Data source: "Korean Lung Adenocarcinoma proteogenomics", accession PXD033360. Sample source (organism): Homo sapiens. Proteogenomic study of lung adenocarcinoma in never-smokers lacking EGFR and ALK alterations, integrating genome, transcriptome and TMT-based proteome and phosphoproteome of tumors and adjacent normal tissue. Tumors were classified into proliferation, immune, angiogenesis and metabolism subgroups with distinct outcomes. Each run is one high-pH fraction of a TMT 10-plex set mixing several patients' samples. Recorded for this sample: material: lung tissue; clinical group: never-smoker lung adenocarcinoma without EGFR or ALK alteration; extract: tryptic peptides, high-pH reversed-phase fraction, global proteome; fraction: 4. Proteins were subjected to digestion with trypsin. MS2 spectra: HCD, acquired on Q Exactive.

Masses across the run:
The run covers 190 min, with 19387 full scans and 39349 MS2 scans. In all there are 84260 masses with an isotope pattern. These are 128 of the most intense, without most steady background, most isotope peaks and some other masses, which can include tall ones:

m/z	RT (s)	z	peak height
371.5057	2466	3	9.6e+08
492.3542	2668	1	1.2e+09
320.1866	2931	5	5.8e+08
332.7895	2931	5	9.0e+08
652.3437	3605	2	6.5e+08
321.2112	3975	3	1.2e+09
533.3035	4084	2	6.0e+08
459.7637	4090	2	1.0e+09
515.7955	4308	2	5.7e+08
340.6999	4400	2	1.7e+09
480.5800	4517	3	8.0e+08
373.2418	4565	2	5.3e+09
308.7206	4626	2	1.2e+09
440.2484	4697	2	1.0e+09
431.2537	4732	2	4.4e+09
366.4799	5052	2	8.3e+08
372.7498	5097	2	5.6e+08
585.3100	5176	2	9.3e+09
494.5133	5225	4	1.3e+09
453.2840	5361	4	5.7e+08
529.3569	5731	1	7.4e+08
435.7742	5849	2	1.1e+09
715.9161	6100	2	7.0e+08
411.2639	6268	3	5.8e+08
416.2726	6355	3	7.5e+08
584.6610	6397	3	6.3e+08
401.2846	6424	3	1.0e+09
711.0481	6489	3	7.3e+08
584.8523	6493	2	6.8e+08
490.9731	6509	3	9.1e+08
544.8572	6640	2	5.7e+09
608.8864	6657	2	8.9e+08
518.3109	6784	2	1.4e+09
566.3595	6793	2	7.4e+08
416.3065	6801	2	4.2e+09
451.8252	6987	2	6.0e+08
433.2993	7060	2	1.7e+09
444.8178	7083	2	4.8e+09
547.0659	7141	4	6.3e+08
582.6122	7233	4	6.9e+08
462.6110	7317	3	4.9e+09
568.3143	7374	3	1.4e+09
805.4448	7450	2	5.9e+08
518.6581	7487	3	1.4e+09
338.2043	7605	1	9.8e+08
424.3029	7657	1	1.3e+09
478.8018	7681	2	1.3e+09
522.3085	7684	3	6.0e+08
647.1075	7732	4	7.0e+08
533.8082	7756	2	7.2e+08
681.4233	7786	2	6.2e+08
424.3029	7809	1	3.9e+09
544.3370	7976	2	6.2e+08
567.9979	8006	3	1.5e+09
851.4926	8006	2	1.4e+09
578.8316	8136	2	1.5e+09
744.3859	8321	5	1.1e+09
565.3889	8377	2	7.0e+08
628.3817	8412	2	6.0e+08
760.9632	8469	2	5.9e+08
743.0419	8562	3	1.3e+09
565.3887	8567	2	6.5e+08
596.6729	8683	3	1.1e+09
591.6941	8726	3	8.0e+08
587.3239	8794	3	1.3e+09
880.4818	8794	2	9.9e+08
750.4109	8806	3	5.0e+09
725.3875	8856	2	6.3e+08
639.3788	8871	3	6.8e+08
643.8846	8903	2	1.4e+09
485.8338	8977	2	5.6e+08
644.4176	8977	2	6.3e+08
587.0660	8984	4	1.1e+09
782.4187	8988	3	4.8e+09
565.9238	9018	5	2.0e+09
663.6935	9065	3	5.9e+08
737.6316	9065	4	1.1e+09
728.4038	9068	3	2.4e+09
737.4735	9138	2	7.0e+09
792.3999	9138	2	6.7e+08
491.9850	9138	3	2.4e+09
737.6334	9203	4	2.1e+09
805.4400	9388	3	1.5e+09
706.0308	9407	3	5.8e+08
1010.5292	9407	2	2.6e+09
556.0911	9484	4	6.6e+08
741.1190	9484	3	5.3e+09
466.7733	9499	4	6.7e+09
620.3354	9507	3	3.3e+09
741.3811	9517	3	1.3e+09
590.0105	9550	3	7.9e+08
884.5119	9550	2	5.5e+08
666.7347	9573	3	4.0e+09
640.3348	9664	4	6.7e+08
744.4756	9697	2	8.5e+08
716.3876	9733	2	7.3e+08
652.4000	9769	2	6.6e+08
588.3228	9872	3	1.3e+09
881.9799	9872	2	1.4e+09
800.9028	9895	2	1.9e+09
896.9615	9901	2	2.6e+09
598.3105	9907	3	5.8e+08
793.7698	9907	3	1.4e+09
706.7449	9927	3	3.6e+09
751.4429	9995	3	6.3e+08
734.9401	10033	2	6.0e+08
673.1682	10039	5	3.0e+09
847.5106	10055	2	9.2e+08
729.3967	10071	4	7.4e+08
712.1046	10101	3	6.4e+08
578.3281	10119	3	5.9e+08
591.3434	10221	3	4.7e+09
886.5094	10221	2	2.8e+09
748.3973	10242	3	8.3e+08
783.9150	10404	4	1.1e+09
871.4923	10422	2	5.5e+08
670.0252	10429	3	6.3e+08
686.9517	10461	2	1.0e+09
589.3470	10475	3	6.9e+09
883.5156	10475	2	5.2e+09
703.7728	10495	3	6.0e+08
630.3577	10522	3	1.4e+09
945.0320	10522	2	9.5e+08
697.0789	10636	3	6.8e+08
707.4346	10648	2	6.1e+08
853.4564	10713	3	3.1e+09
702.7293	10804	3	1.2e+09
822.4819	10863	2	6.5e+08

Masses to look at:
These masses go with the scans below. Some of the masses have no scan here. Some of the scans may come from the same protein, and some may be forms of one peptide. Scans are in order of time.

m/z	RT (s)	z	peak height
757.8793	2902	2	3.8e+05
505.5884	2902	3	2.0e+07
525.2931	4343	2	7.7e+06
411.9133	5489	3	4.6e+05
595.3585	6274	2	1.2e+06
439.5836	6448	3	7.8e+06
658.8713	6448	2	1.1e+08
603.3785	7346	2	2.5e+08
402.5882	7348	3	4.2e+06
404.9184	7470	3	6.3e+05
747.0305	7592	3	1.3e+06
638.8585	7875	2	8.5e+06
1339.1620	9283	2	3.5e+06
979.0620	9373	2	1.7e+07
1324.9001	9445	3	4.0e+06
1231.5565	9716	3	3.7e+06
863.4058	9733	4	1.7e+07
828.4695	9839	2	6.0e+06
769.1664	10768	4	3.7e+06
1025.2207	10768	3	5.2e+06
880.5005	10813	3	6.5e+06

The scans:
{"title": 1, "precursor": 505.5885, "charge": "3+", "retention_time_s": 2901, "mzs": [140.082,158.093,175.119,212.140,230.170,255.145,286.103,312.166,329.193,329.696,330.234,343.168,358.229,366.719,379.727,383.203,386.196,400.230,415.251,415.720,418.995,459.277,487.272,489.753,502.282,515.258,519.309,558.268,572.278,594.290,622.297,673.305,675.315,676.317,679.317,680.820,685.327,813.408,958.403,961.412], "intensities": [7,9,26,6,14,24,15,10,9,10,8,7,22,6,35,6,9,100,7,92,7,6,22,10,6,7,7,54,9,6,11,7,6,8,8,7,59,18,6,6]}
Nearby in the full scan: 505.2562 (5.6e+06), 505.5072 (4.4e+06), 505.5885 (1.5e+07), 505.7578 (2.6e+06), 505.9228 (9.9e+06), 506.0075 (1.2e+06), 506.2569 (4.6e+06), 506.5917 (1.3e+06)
Labelled peaks: 158.093 is y1-NH3 | 175.119 is y1 | 230.170 is whole tag | 255.145 is y2-NH3 | 286.103 is internal GDP(+15.99) | 312.166 is y3-NH3 | 329.193 is y3 | 329.696 is b4 2+ | 330.234 is a1 | 343.168 is y7 2+ | 358.229 is b1 | 383.203 is y4-NH3 | 400.230 is y4 | 415.251 is b2 | 415.720 is b6 2+ | 502.282 is b3 | 515.258 is y5 | 558.268 is b9 2+ | 572.278 is y6 | 622.297 is b11 2+ | 685.327 is y7 | 813.408 is b6-NH3
Candidate peptides:
#1 (+229.16)-QGSRGDP(+15.99)GDAGPR	0.90

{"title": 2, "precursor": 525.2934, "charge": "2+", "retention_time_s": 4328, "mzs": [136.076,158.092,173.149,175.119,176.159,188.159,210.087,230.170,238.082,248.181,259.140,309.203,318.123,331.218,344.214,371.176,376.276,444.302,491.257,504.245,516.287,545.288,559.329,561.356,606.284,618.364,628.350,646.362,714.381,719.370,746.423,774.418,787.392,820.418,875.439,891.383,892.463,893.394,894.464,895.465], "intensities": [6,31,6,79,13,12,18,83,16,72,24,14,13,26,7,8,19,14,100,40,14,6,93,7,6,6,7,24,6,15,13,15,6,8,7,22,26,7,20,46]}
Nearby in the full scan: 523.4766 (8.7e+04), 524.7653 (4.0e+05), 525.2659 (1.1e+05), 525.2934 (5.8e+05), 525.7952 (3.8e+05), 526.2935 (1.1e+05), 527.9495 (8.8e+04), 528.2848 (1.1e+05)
Labelled peaks: 158.092 is y1-NH3 | 175.119 is y1 | 230.170 is whole tag | 259.140 is y2-NH3 | 331.218 is b1 | 444.302 is b2 | 491.257 is y4 | 516.287 is p-H2O 2+ | 559.329 is b3 | 606.284 is y5 | 618.364 is a4 | 628.350 is b4-H2O | 646.362 is b4 | 719.370 is y6 | 746.423 is a5 | 774.418 is b5
Candidate peptides:
#1 (+229.16)-TLDSQTR	0.99

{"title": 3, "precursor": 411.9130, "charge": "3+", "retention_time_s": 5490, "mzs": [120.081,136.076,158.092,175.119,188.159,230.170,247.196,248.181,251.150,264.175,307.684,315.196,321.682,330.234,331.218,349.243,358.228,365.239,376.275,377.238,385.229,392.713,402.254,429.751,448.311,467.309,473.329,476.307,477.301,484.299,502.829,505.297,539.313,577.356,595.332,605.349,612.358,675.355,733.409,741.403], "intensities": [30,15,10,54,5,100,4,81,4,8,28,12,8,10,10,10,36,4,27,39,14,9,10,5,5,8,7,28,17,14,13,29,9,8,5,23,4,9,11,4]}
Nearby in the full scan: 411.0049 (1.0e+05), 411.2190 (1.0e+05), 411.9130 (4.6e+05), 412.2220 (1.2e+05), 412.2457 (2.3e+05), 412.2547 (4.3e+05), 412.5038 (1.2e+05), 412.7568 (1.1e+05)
Labelled peaks: 120.081 is immonium F | 158.092 is y1-NH3 | 175.119 is y1 | 230.170 is whole tag | 315.196 is y5 2+ | 331.218 is y2 | 349.243 is a1 | 377.238 is b1 | 385.229 is y3-NH3 | 402.254 is y3 | 448.311 is a2 | 476.307 is b2 | 484.299 is y4-NH3 | 577.356 is a3 | 605.349 is b3 | 612.358 is y5-NH3 | 733.409 is b4 | 741.403 is y6-NH3
Candidate peptides:
#1 (+229.16)-FVEQVARR	0.99

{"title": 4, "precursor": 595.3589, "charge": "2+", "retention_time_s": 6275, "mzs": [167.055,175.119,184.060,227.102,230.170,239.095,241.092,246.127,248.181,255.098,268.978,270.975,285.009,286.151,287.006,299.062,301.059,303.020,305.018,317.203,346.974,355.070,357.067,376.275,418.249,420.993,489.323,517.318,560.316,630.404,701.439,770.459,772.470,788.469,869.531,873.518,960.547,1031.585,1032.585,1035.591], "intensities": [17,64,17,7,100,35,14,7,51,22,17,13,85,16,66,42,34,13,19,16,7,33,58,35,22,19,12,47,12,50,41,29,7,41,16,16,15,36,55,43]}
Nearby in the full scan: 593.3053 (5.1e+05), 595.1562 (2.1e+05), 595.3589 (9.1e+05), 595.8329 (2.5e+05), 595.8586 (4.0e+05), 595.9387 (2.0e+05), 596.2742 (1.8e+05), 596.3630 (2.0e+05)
Labelled peaks: 175.119 is y1 | 230.170 is whole tag | 286.151 is y2-NH3 | 317.203 is b1 | 418.249 is b2 | 489.323 is a3 | 517.318 is b3 | 560.316 is y5 | 630.404 is b4 | 701.439 is b5 | 770.459 is b6-H2O | 772.470 is y7 | 788.469 is b6 | 869.531 is b7-H2O | 873.518 is y8
Candidate peptides:
#1 (+229.16)-STVLASVQR	0.99

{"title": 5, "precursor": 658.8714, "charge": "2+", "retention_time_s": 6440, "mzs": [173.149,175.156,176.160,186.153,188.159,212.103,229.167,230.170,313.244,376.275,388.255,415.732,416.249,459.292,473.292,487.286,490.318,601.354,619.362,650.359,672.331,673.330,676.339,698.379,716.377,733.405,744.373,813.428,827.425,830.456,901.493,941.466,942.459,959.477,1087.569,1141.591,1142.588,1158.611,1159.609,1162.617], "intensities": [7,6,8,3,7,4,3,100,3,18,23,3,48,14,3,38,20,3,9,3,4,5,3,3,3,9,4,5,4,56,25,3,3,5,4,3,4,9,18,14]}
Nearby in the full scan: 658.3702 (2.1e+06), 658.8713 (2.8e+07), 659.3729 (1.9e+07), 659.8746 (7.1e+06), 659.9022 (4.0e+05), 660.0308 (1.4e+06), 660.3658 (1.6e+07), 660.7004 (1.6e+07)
Labelled peaks: 212.103 is internal PN | 230.170 is whole tag | 376.275 is y1 | 388.255 is a1 | 415.732 is y5 2+ | 416.249 is b1 | 459.292 is a2 | 473.292 is y2-NH3 | 487.286 is b2 | 490.318 is y2 | 601.354 is y3-H2O | 619.362 is y3 | 650.359 is p-NH3 2+ | 698.379 is b4 | 716.377 is y4-NH3 | 733.405 is y4 | 813.428 is y5-NH3 | 827.425 is b5 | 830.456 is y5 | 901.493 is y6 | 941.466 is b6
Candidate peptides:
#1 (+229.16)-WAPNENK(+229.16)	0.99

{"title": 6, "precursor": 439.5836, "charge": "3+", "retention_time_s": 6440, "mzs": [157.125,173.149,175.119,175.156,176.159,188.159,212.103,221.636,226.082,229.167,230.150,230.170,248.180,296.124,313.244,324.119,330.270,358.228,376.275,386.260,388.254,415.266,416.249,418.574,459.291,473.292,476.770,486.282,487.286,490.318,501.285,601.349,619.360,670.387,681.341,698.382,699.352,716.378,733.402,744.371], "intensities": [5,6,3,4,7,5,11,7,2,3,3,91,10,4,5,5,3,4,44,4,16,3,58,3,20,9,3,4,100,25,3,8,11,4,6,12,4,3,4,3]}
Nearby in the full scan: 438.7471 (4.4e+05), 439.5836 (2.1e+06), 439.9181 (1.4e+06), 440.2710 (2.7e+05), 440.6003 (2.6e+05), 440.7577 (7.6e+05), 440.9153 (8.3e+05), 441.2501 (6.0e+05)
The same neutral mass as scan 5, at another charge and at about the same time. Recurring here: scan 5's b1, b2, b4, y1, y2, y3 and y4.
Labelled peaks: 212.103 is internal PN | 230.170 is whole tag | 376.275 is y1 | 388.254 is a1 | 416.249 is b1 | 459.291 is a2 | 473.292 is y2-NH3 | 487.286 is b2 | 490.318 is y2 | 601.349 is y3-H2O | 619.360 is y3 | 670.387 is a4 | 698.382 is b4 | 716.378 is y4-NH3 | 733.402 is y4
Candidate peptides:
#1 (+229.16)-WAPNENK(+229.16)	0.99

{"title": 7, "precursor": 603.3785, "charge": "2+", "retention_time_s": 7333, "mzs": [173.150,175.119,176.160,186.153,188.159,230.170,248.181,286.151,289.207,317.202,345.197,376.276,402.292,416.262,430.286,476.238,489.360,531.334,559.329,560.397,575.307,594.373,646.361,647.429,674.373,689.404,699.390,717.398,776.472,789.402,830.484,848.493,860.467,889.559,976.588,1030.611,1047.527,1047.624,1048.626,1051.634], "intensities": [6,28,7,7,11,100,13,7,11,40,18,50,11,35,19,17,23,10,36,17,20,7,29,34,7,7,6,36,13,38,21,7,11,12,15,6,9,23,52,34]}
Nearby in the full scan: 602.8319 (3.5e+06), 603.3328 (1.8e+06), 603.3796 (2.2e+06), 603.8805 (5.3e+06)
Labelled peaks: 230.170 is whole tag | 289.207 is a1 | 317.202 is b1 | 376.276 is y1 | 402.292 is a2 | 430.286 is b2 | 489.360 is y2 | 531.334 is a3 | 559.329 is b3 | 560.397 is y3 | 594.373 is p-H2O 2+ | 646.361 is b4 | 647.429 is y4 | 689.404 is a5 | 699.390 is b5-H2O | 717.398 is b5 | 776.472 is y5 | 830.484 is b6 | 889.559 is y6
Candidate peptides:
#1 (+229.16)-SLESALK(+229.16)	0.99
Looks chimeric with: (+229.16)-DMVVDIQR (2+, m/z 602.83): 175.119 is y1 | 416.262 is y3 | 476.238 is b2 | 575.307 is b3 | 674.373 is b4 | 789.402 is b5 | 860.467 is y7

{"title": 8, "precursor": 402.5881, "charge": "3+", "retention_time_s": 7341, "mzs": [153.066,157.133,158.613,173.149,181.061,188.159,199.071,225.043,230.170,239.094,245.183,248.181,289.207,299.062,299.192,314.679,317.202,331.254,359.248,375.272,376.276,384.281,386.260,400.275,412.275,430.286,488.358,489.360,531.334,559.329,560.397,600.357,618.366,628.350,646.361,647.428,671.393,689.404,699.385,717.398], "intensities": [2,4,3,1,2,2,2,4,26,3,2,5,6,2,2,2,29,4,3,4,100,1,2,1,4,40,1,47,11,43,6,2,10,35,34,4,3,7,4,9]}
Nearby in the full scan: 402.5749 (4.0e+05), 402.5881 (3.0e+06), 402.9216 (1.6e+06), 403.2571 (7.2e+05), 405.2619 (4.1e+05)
Same neutral mass as scan 7, in a different charge state and at about the same time. Recurring here: scan 7's b2, b3, b4, b5, y1, y2, y3 and y4.
Labelled peaks: 230.170 is whole tag | 245.183 is y2 2+ | 289.207 is a1 | 317.202 is b1 | 359.248 is y1-NH3 | 376.276 is y1 | 412.275 is b2-H2O | 430.286 is b2 | 489.360 is y2 | 531.334 is a3 | 559.329 is b3 | 560.397 is y3 | 618.366 is a4 | 628.350 is b4-H2O | 646.361 is b4 | 647.428 is y4 | 689.404 is a5 | 699.385 is b5-H2O | 717.398 is b5
Candidate peptides:
#1 (+229.16)-SLESALK(+229.16)	0.99

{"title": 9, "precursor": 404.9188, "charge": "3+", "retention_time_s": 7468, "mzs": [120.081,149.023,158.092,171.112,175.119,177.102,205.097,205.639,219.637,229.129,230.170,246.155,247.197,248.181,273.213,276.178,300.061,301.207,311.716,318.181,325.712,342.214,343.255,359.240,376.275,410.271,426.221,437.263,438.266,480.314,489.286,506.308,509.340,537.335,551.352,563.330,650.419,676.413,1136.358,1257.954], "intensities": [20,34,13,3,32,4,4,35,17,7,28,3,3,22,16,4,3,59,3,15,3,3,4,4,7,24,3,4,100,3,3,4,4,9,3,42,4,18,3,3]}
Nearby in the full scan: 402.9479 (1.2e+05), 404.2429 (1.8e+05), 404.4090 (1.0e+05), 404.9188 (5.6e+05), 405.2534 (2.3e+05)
Labelled peaks: 120.081 is immonium F | 158.092 is y1-NH3 | 171.112 is internal LG | 175.119 is y1 | 177.102 is internal GF-CO | 205.097 is internal GF | 219.637 is b2 2+ | 229.129 is y2-NH3 | 230.170 is whole tag | 246.155 is y2 | 273.213 is a1 | 301.207 is b1 | 318.181 is internal LGF | 325.712 is b4 2+ | 342.214 is y3-NH3 | 359.240 is y3 | 410.271 is a2 | 438.266 is b2 | 489.286 is y4-NH3 | 506.308 is y4 | 509.340 is a3 | 537.335 is b3 | 563.330 is y5 | 650.419 is b4 | 676.413 is y6
Candidate peptides:
#1 (+229.16)-AHVLGFLAR	0.99

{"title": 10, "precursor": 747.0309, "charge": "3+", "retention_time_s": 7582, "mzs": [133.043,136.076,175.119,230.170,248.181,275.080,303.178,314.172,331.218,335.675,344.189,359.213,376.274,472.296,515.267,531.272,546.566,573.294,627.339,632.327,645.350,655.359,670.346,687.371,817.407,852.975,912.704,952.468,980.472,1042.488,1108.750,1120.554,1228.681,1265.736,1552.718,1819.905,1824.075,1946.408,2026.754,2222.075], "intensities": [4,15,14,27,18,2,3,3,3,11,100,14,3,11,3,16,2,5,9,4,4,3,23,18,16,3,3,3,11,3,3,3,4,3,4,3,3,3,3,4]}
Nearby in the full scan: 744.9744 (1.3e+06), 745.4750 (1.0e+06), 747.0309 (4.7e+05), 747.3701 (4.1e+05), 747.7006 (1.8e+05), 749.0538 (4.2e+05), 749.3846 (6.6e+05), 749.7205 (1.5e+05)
Labelled peaks: 133.043 is immonium C(cam) | 136.076 is immonium Y | 175.119 is y1 | 230.170 is whole tag | 275.080 is internal C(+57.02)N | 303.178 is y2 | 331.218 is a1 | 335.675 is y5-NH3 2+ | 344.189 is y5 2+ | 359.213 is b1 | 472.296 is b2 | 515.267 is y8 2+ | 573.294 is y4-NH3 | 632.327 is b3 | 670.346 is y5-NH3 | 687.371 is y5 | 817.407 is b5 | 980.472 is b6 | 1552.718 is b11
Candidate peptides:
#1 (+229.16)-EIC(+57.02)NAYTELNDPMRQR	0.99

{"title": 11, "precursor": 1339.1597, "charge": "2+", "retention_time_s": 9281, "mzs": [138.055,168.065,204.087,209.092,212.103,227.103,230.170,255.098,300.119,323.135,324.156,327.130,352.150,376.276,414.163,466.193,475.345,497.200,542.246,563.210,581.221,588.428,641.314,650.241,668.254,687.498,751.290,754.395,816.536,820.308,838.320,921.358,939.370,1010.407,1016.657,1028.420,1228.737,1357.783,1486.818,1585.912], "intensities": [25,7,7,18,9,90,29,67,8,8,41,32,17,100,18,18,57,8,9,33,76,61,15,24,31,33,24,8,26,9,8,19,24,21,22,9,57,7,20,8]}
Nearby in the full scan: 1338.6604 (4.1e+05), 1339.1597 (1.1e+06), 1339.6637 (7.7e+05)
Labelled peaks: 230.170 is whole tag | 255.098 is b2-CH4SO | 300.119 is internal PDS | 327.130 is internal PND | 352.150 is b3-CH4SO | 376.276 is y1 | 414.163 is internal PNDS | 466.193 is b4-CH4SO | 475.345 is y2 | 542.246 is internal PDSLE | 581.221 is b5-CH4SO | 588.428 is y3 | 641.314 is internal PDSLEV | 668.254 is b6-CH4SO | 687.498 is y4 | 816.536 is y5 | 1016.657 is y7 | 1028.420 is b10-CH4SO | 1228.737 is y9 | 1357.783 is y10 | 1486.818 is y11
Candidate peptides:
#1 (+42.01)-M(+15.99)EPNDSTSTAVEEPDSLEVLVK(+229.16)	0.90

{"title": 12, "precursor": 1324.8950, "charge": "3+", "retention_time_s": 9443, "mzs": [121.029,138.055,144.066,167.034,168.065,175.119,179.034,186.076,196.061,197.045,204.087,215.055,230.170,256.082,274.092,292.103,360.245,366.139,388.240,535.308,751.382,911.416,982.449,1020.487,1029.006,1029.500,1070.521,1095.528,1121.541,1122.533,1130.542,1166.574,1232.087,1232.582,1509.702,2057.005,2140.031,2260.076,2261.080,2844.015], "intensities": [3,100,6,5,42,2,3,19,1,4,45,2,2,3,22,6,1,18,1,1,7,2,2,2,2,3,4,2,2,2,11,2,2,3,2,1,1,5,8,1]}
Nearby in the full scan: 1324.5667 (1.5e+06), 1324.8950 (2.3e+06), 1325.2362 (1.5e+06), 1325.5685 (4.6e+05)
Labelled peaks: 138.055 is ox HexNAc fragment | 144.066 is ox HexNAc fragment | 168.065 is ox HexNAc-2H2O | 175.119 is y1 | 186.076 is ox HexNAc-H2O | 204.087 is ox HexNAc | 230.170 is whole tag | 274.092 is ox NeuAc-H2O | 292.103 is ox NeuAc | 360.245 is a2 | 366.139 is ox HexHexNAc | 388.240 is b2 | 535.308 is b3 | 751.382 is b5 | 911.416 is b6 | 982.449 is b7 | 1029.006 is Y0 2+ | 1029.500 is Y0 2+ isotope | 1095.528 is b8 | 1130.542 is Y1 2+ | 1166.574 is b9 | 1232.087 is Y2 2+ | 1232.582 is Y2 2+ isotope | 2057.005 is Y0 | 2260.076 is Y1 | 2261.080 is Y1 isotope
Candidate peptides:
#1 (+229.16)-GTFTDC(+57.02)ALAN(+1913.68)MTEQIR selected as M+2	0.90

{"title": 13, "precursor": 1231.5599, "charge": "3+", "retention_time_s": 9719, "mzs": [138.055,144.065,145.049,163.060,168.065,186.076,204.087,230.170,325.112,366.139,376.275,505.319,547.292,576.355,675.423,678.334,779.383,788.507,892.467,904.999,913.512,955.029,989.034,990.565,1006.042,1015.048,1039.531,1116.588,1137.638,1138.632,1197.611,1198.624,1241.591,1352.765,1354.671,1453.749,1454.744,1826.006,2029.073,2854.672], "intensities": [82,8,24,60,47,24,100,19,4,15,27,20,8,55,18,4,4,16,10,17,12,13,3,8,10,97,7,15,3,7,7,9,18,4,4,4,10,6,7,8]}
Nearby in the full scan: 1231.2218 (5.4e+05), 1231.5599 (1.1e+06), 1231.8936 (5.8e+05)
Labelled peaks: 138.055 is ox HexNAc fragment | 144.065 is ox HexNAc fragment | 168.065 is ox HexNAc-2H2O | 186.076 is ox HexNAc-H2O | 204.087 is ox HexNAc | 230.170 is whole tag | 366.139 is ox HexHexNAc | 376.275 is y1 | 505.319 is y2 | 576.355 is y3 | 675.423 is y4 | 788.507 is y5 | 913.512 is Y0 2+ | 990.565 is y7 | 1015.048 is Y1 2+ | 1116.588 is Y2 2+ | 1137.638 is y8 | 1138.632 is y8 isotope | 1197.611 is Y3 2+ | 1826.006 is Y0
Candidate peptides:
#1 (+229.16)-N(+1864.63)MTLFSDLVAEK(+229.16) selected as M+2	0.90

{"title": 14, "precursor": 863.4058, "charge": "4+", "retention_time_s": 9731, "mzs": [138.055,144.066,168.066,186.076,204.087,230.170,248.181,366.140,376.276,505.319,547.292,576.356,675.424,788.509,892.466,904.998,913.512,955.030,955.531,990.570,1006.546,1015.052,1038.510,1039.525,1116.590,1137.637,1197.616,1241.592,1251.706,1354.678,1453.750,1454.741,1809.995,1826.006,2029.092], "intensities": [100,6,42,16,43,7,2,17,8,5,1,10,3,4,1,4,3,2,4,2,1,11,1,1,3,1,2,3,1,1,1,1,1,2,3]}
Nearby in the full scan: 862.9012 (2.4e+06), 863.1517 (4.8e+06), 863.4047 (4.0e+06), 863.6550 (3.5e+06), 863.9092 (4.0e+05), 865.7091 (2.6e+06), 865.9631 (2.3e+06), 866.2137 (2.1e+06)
Labelled peaks: 138.055 is ox HexNAc fragment | 144.066 is ox HexNAc fragment | 168.066 is ox HexNAc-2H2O | 186.076 is ox HexNAc-H2O | 204.087 is ox HexNAc | 230.170 is whole tag | 366.140 is ox HexHexNAc | 376.276 is y1 | 505.319 is y2 | 576.356 is y3 | 675.424 is y4 | 788.509 is y5 | 913.512 is Y0 2+ | 990.570 is y7 | 1015.052 is Y1 2+ | 1038.510 is b7 | 1116.590 is Y2 2+ | 1137.637 is y8 | 1197.616 is Y3 2+ | 1826.006 is Y0 | 2029.092 is Y1
Candidate peptides:
#1 (+229.16)-N(+1622.58)MTLFSDLVAEK(+229.16) selected as M+2	0.90

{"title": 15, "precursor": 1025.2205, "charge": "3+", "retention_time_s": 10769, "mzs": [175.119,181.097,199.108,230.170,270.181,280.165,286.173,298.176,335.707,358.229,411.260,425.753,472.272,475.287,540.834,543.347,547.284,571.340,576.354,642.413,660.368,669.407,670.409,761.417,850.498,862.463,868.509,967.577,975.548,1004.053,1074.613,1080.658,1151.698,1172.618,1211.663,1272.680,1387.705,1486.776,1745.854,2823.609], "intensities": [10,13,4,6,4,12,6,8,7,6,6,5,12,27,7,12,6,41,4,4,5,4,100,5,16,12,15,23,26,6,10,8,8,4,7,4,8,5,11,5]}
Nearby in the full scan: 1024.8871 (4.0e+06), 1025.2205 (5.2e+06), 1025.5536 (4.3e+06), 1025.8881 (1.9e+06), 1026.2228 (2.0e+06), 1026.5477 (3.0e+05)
Labelled peaks: 175.119 is y1 | 181.097 is internal PT-H2O | 199.108 is internal PT | 230.170 is whole tag | 280.165 is internal VPT-H2O | 298.176 is internal VPT | 358.229 is b1 | 411.260 is internal PTVL | 472.272 is b2 | 543.347 is a3 | 547.284 is y5 | 571.340 is b3 | 642.413 is a4 | 660.368 is y6 | 670.409 is b4 | 761.417 is y7 | 850.498 is b6-H2O | 862.463 is y8 | 868.509 is b6 | 967.577 is b7 | 975.548 is y9 | 1074.613 is y10 | 1080.658 is b8 | 1151.698 is b9 | 1172.618 is y11-NH3 | 1272.680 is y12-CH4SO | 1387.705 is y13-CH4SO | 1486.776 is y14-CH4SO | 1745.854 is y17-CH4SO
Candidate peptides:
#1 (+229.16)-QNVVPTVLALGSDVDM(+15.99)DVLTTLSLGDR	0.90

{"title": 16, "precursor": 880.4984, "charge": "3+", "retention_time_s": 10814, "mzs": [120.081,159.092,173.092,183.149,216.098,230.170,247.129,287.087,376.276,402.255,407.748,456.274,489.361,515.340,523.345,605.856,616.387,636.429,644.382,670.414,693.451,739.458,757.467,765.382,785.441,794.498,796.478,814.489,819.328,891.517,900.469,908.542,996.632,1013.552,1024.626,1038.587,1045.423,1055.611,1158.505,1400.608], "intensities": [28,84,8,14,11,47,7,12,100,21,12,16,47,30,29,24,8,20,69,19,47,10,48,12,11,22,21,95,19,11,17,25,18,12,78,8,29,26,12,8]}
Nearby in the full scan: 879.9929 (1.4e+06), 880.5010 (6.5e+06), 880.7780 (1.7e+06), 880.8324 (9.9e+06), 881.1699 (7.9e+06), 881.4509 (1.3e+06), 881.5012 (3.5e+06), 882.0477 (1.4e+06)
Labelled peaks: 120.081 is immonium F | 159.092 is immonium W | 216.098 is internal NT | 230.170 is whole tag | 376.276 is y1 | 402.255 is b2 | 489.361 is y2 | 515.340 is b3 | 616.387 is a4 | 636.429 is y3 | 644.382 is b4 | 693.451 is y4 | 739.458 is b5-H2O | 757.467 is b5 | 794.498 is y5 | 796.478 is b6-H2O | 814.489 is b6 | 891.517 is y6-NH3 | 908.542 is y6 | 996.632 is a8 | 1024.626 is b8 | 1038.587 is y7-NH3 | 1055.611 is y7
Candidate peptides:
#1 (+229.16)-TAIELGPLWSSSLFNTGFLK(+229.16)	0.99

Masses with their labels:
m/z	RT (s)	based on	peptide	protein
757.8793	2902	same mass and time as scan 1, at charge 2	(+229.16)-QGSRGDP(+15.99)GDAGPR	COL6A2
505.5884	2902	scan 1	(+229.16)-QGSRGDP(+15.99)GDAGPR	COL6A2
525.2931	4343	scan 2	(+229.16)-TLDSQTR	BAG6
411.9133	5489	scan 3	(+229.16)-FVEQVARR	COL6A2
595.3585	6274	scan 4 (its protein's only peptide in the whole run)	(+229.16)-STVLASVQR	XPO6 (rests on one peptide)
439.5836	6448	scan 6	(+229.16)-WAPNENK(+229.16)	ARPC1B
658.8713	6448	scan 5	(+229.16)-WAPNENK(+229.16)	ARPC1B
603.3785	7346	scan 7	(+229.16)-SLESALK(+229.16)	ARPC1B
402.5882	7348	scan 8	(+229.16)-SLESALK(+229.16)	ARPC1B
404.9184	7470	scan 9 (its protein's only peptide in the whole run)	(+229.16)-AHVLGFLAR	MYO10 (rests on one peptide)
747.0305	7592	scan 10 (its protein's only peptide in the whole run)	(+229.16)-EIC(+57.02)NAYTELNDPMRQR	KARS1 (rests on one peptide)
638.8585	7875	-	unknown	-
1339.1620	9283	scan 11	(+42.01)-M(+15.99)EPNDSTSTAVEEPDSLEVLVK(+229.16)	BAG6
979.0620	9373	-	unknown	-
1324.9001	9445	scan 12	(+229.16)-GTFTDC(+57.02)ALAN(+1913.68)MTEQIR selected as M+2	COL6A2
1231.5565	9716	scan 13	(+229.16)-N(+1864.63)MTLFSDLVAEK(+229.16) selected as M+2	COL6A2
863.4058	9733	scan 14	(+229.16)-N(+1622.58)MTLFSDLVAEK(+229.16) selected as M+2	COL6A2
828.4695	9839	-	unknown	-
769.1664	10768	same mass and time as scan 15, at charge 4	(+229.16)-QNVVPTVLALGSDVDM(+15.99)DVLTTLSLGDR	COL6A2
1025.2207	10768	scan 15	(+229.16)-QNVVPTVLALGSDVDM(+15.99)DVLTTLSLGDR	COL6A2
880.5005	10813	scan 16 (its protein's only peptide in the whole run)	(+229.16)-TAIELGPLWSSSLFNTGFLK(+229.16)	TRMT1L (rests on one peptide)

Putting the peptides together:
- Scans 1, 3, 12, 13, 14 and 15: 5 peptides of Collagen alpha-2(VI) chain (COL6A2, P12110). These scans cover residues 131-146, 486-498, 785-796, 855-862 and 967-993 of its 1019 residues.
- Scans 2 and 11: 2 peptides of Large proline-rich protein BAG6 (BAG6, P46379). These scans cover residues 1-29 of its 1132 residues.
- Scans 5, 6, 7 and 8: 2 peptides of Actin-related protein 2/3 complex subunit 1B (ARPC1B, O15143). These scans cover residues 104-110 and 361-367 of its 372 residues.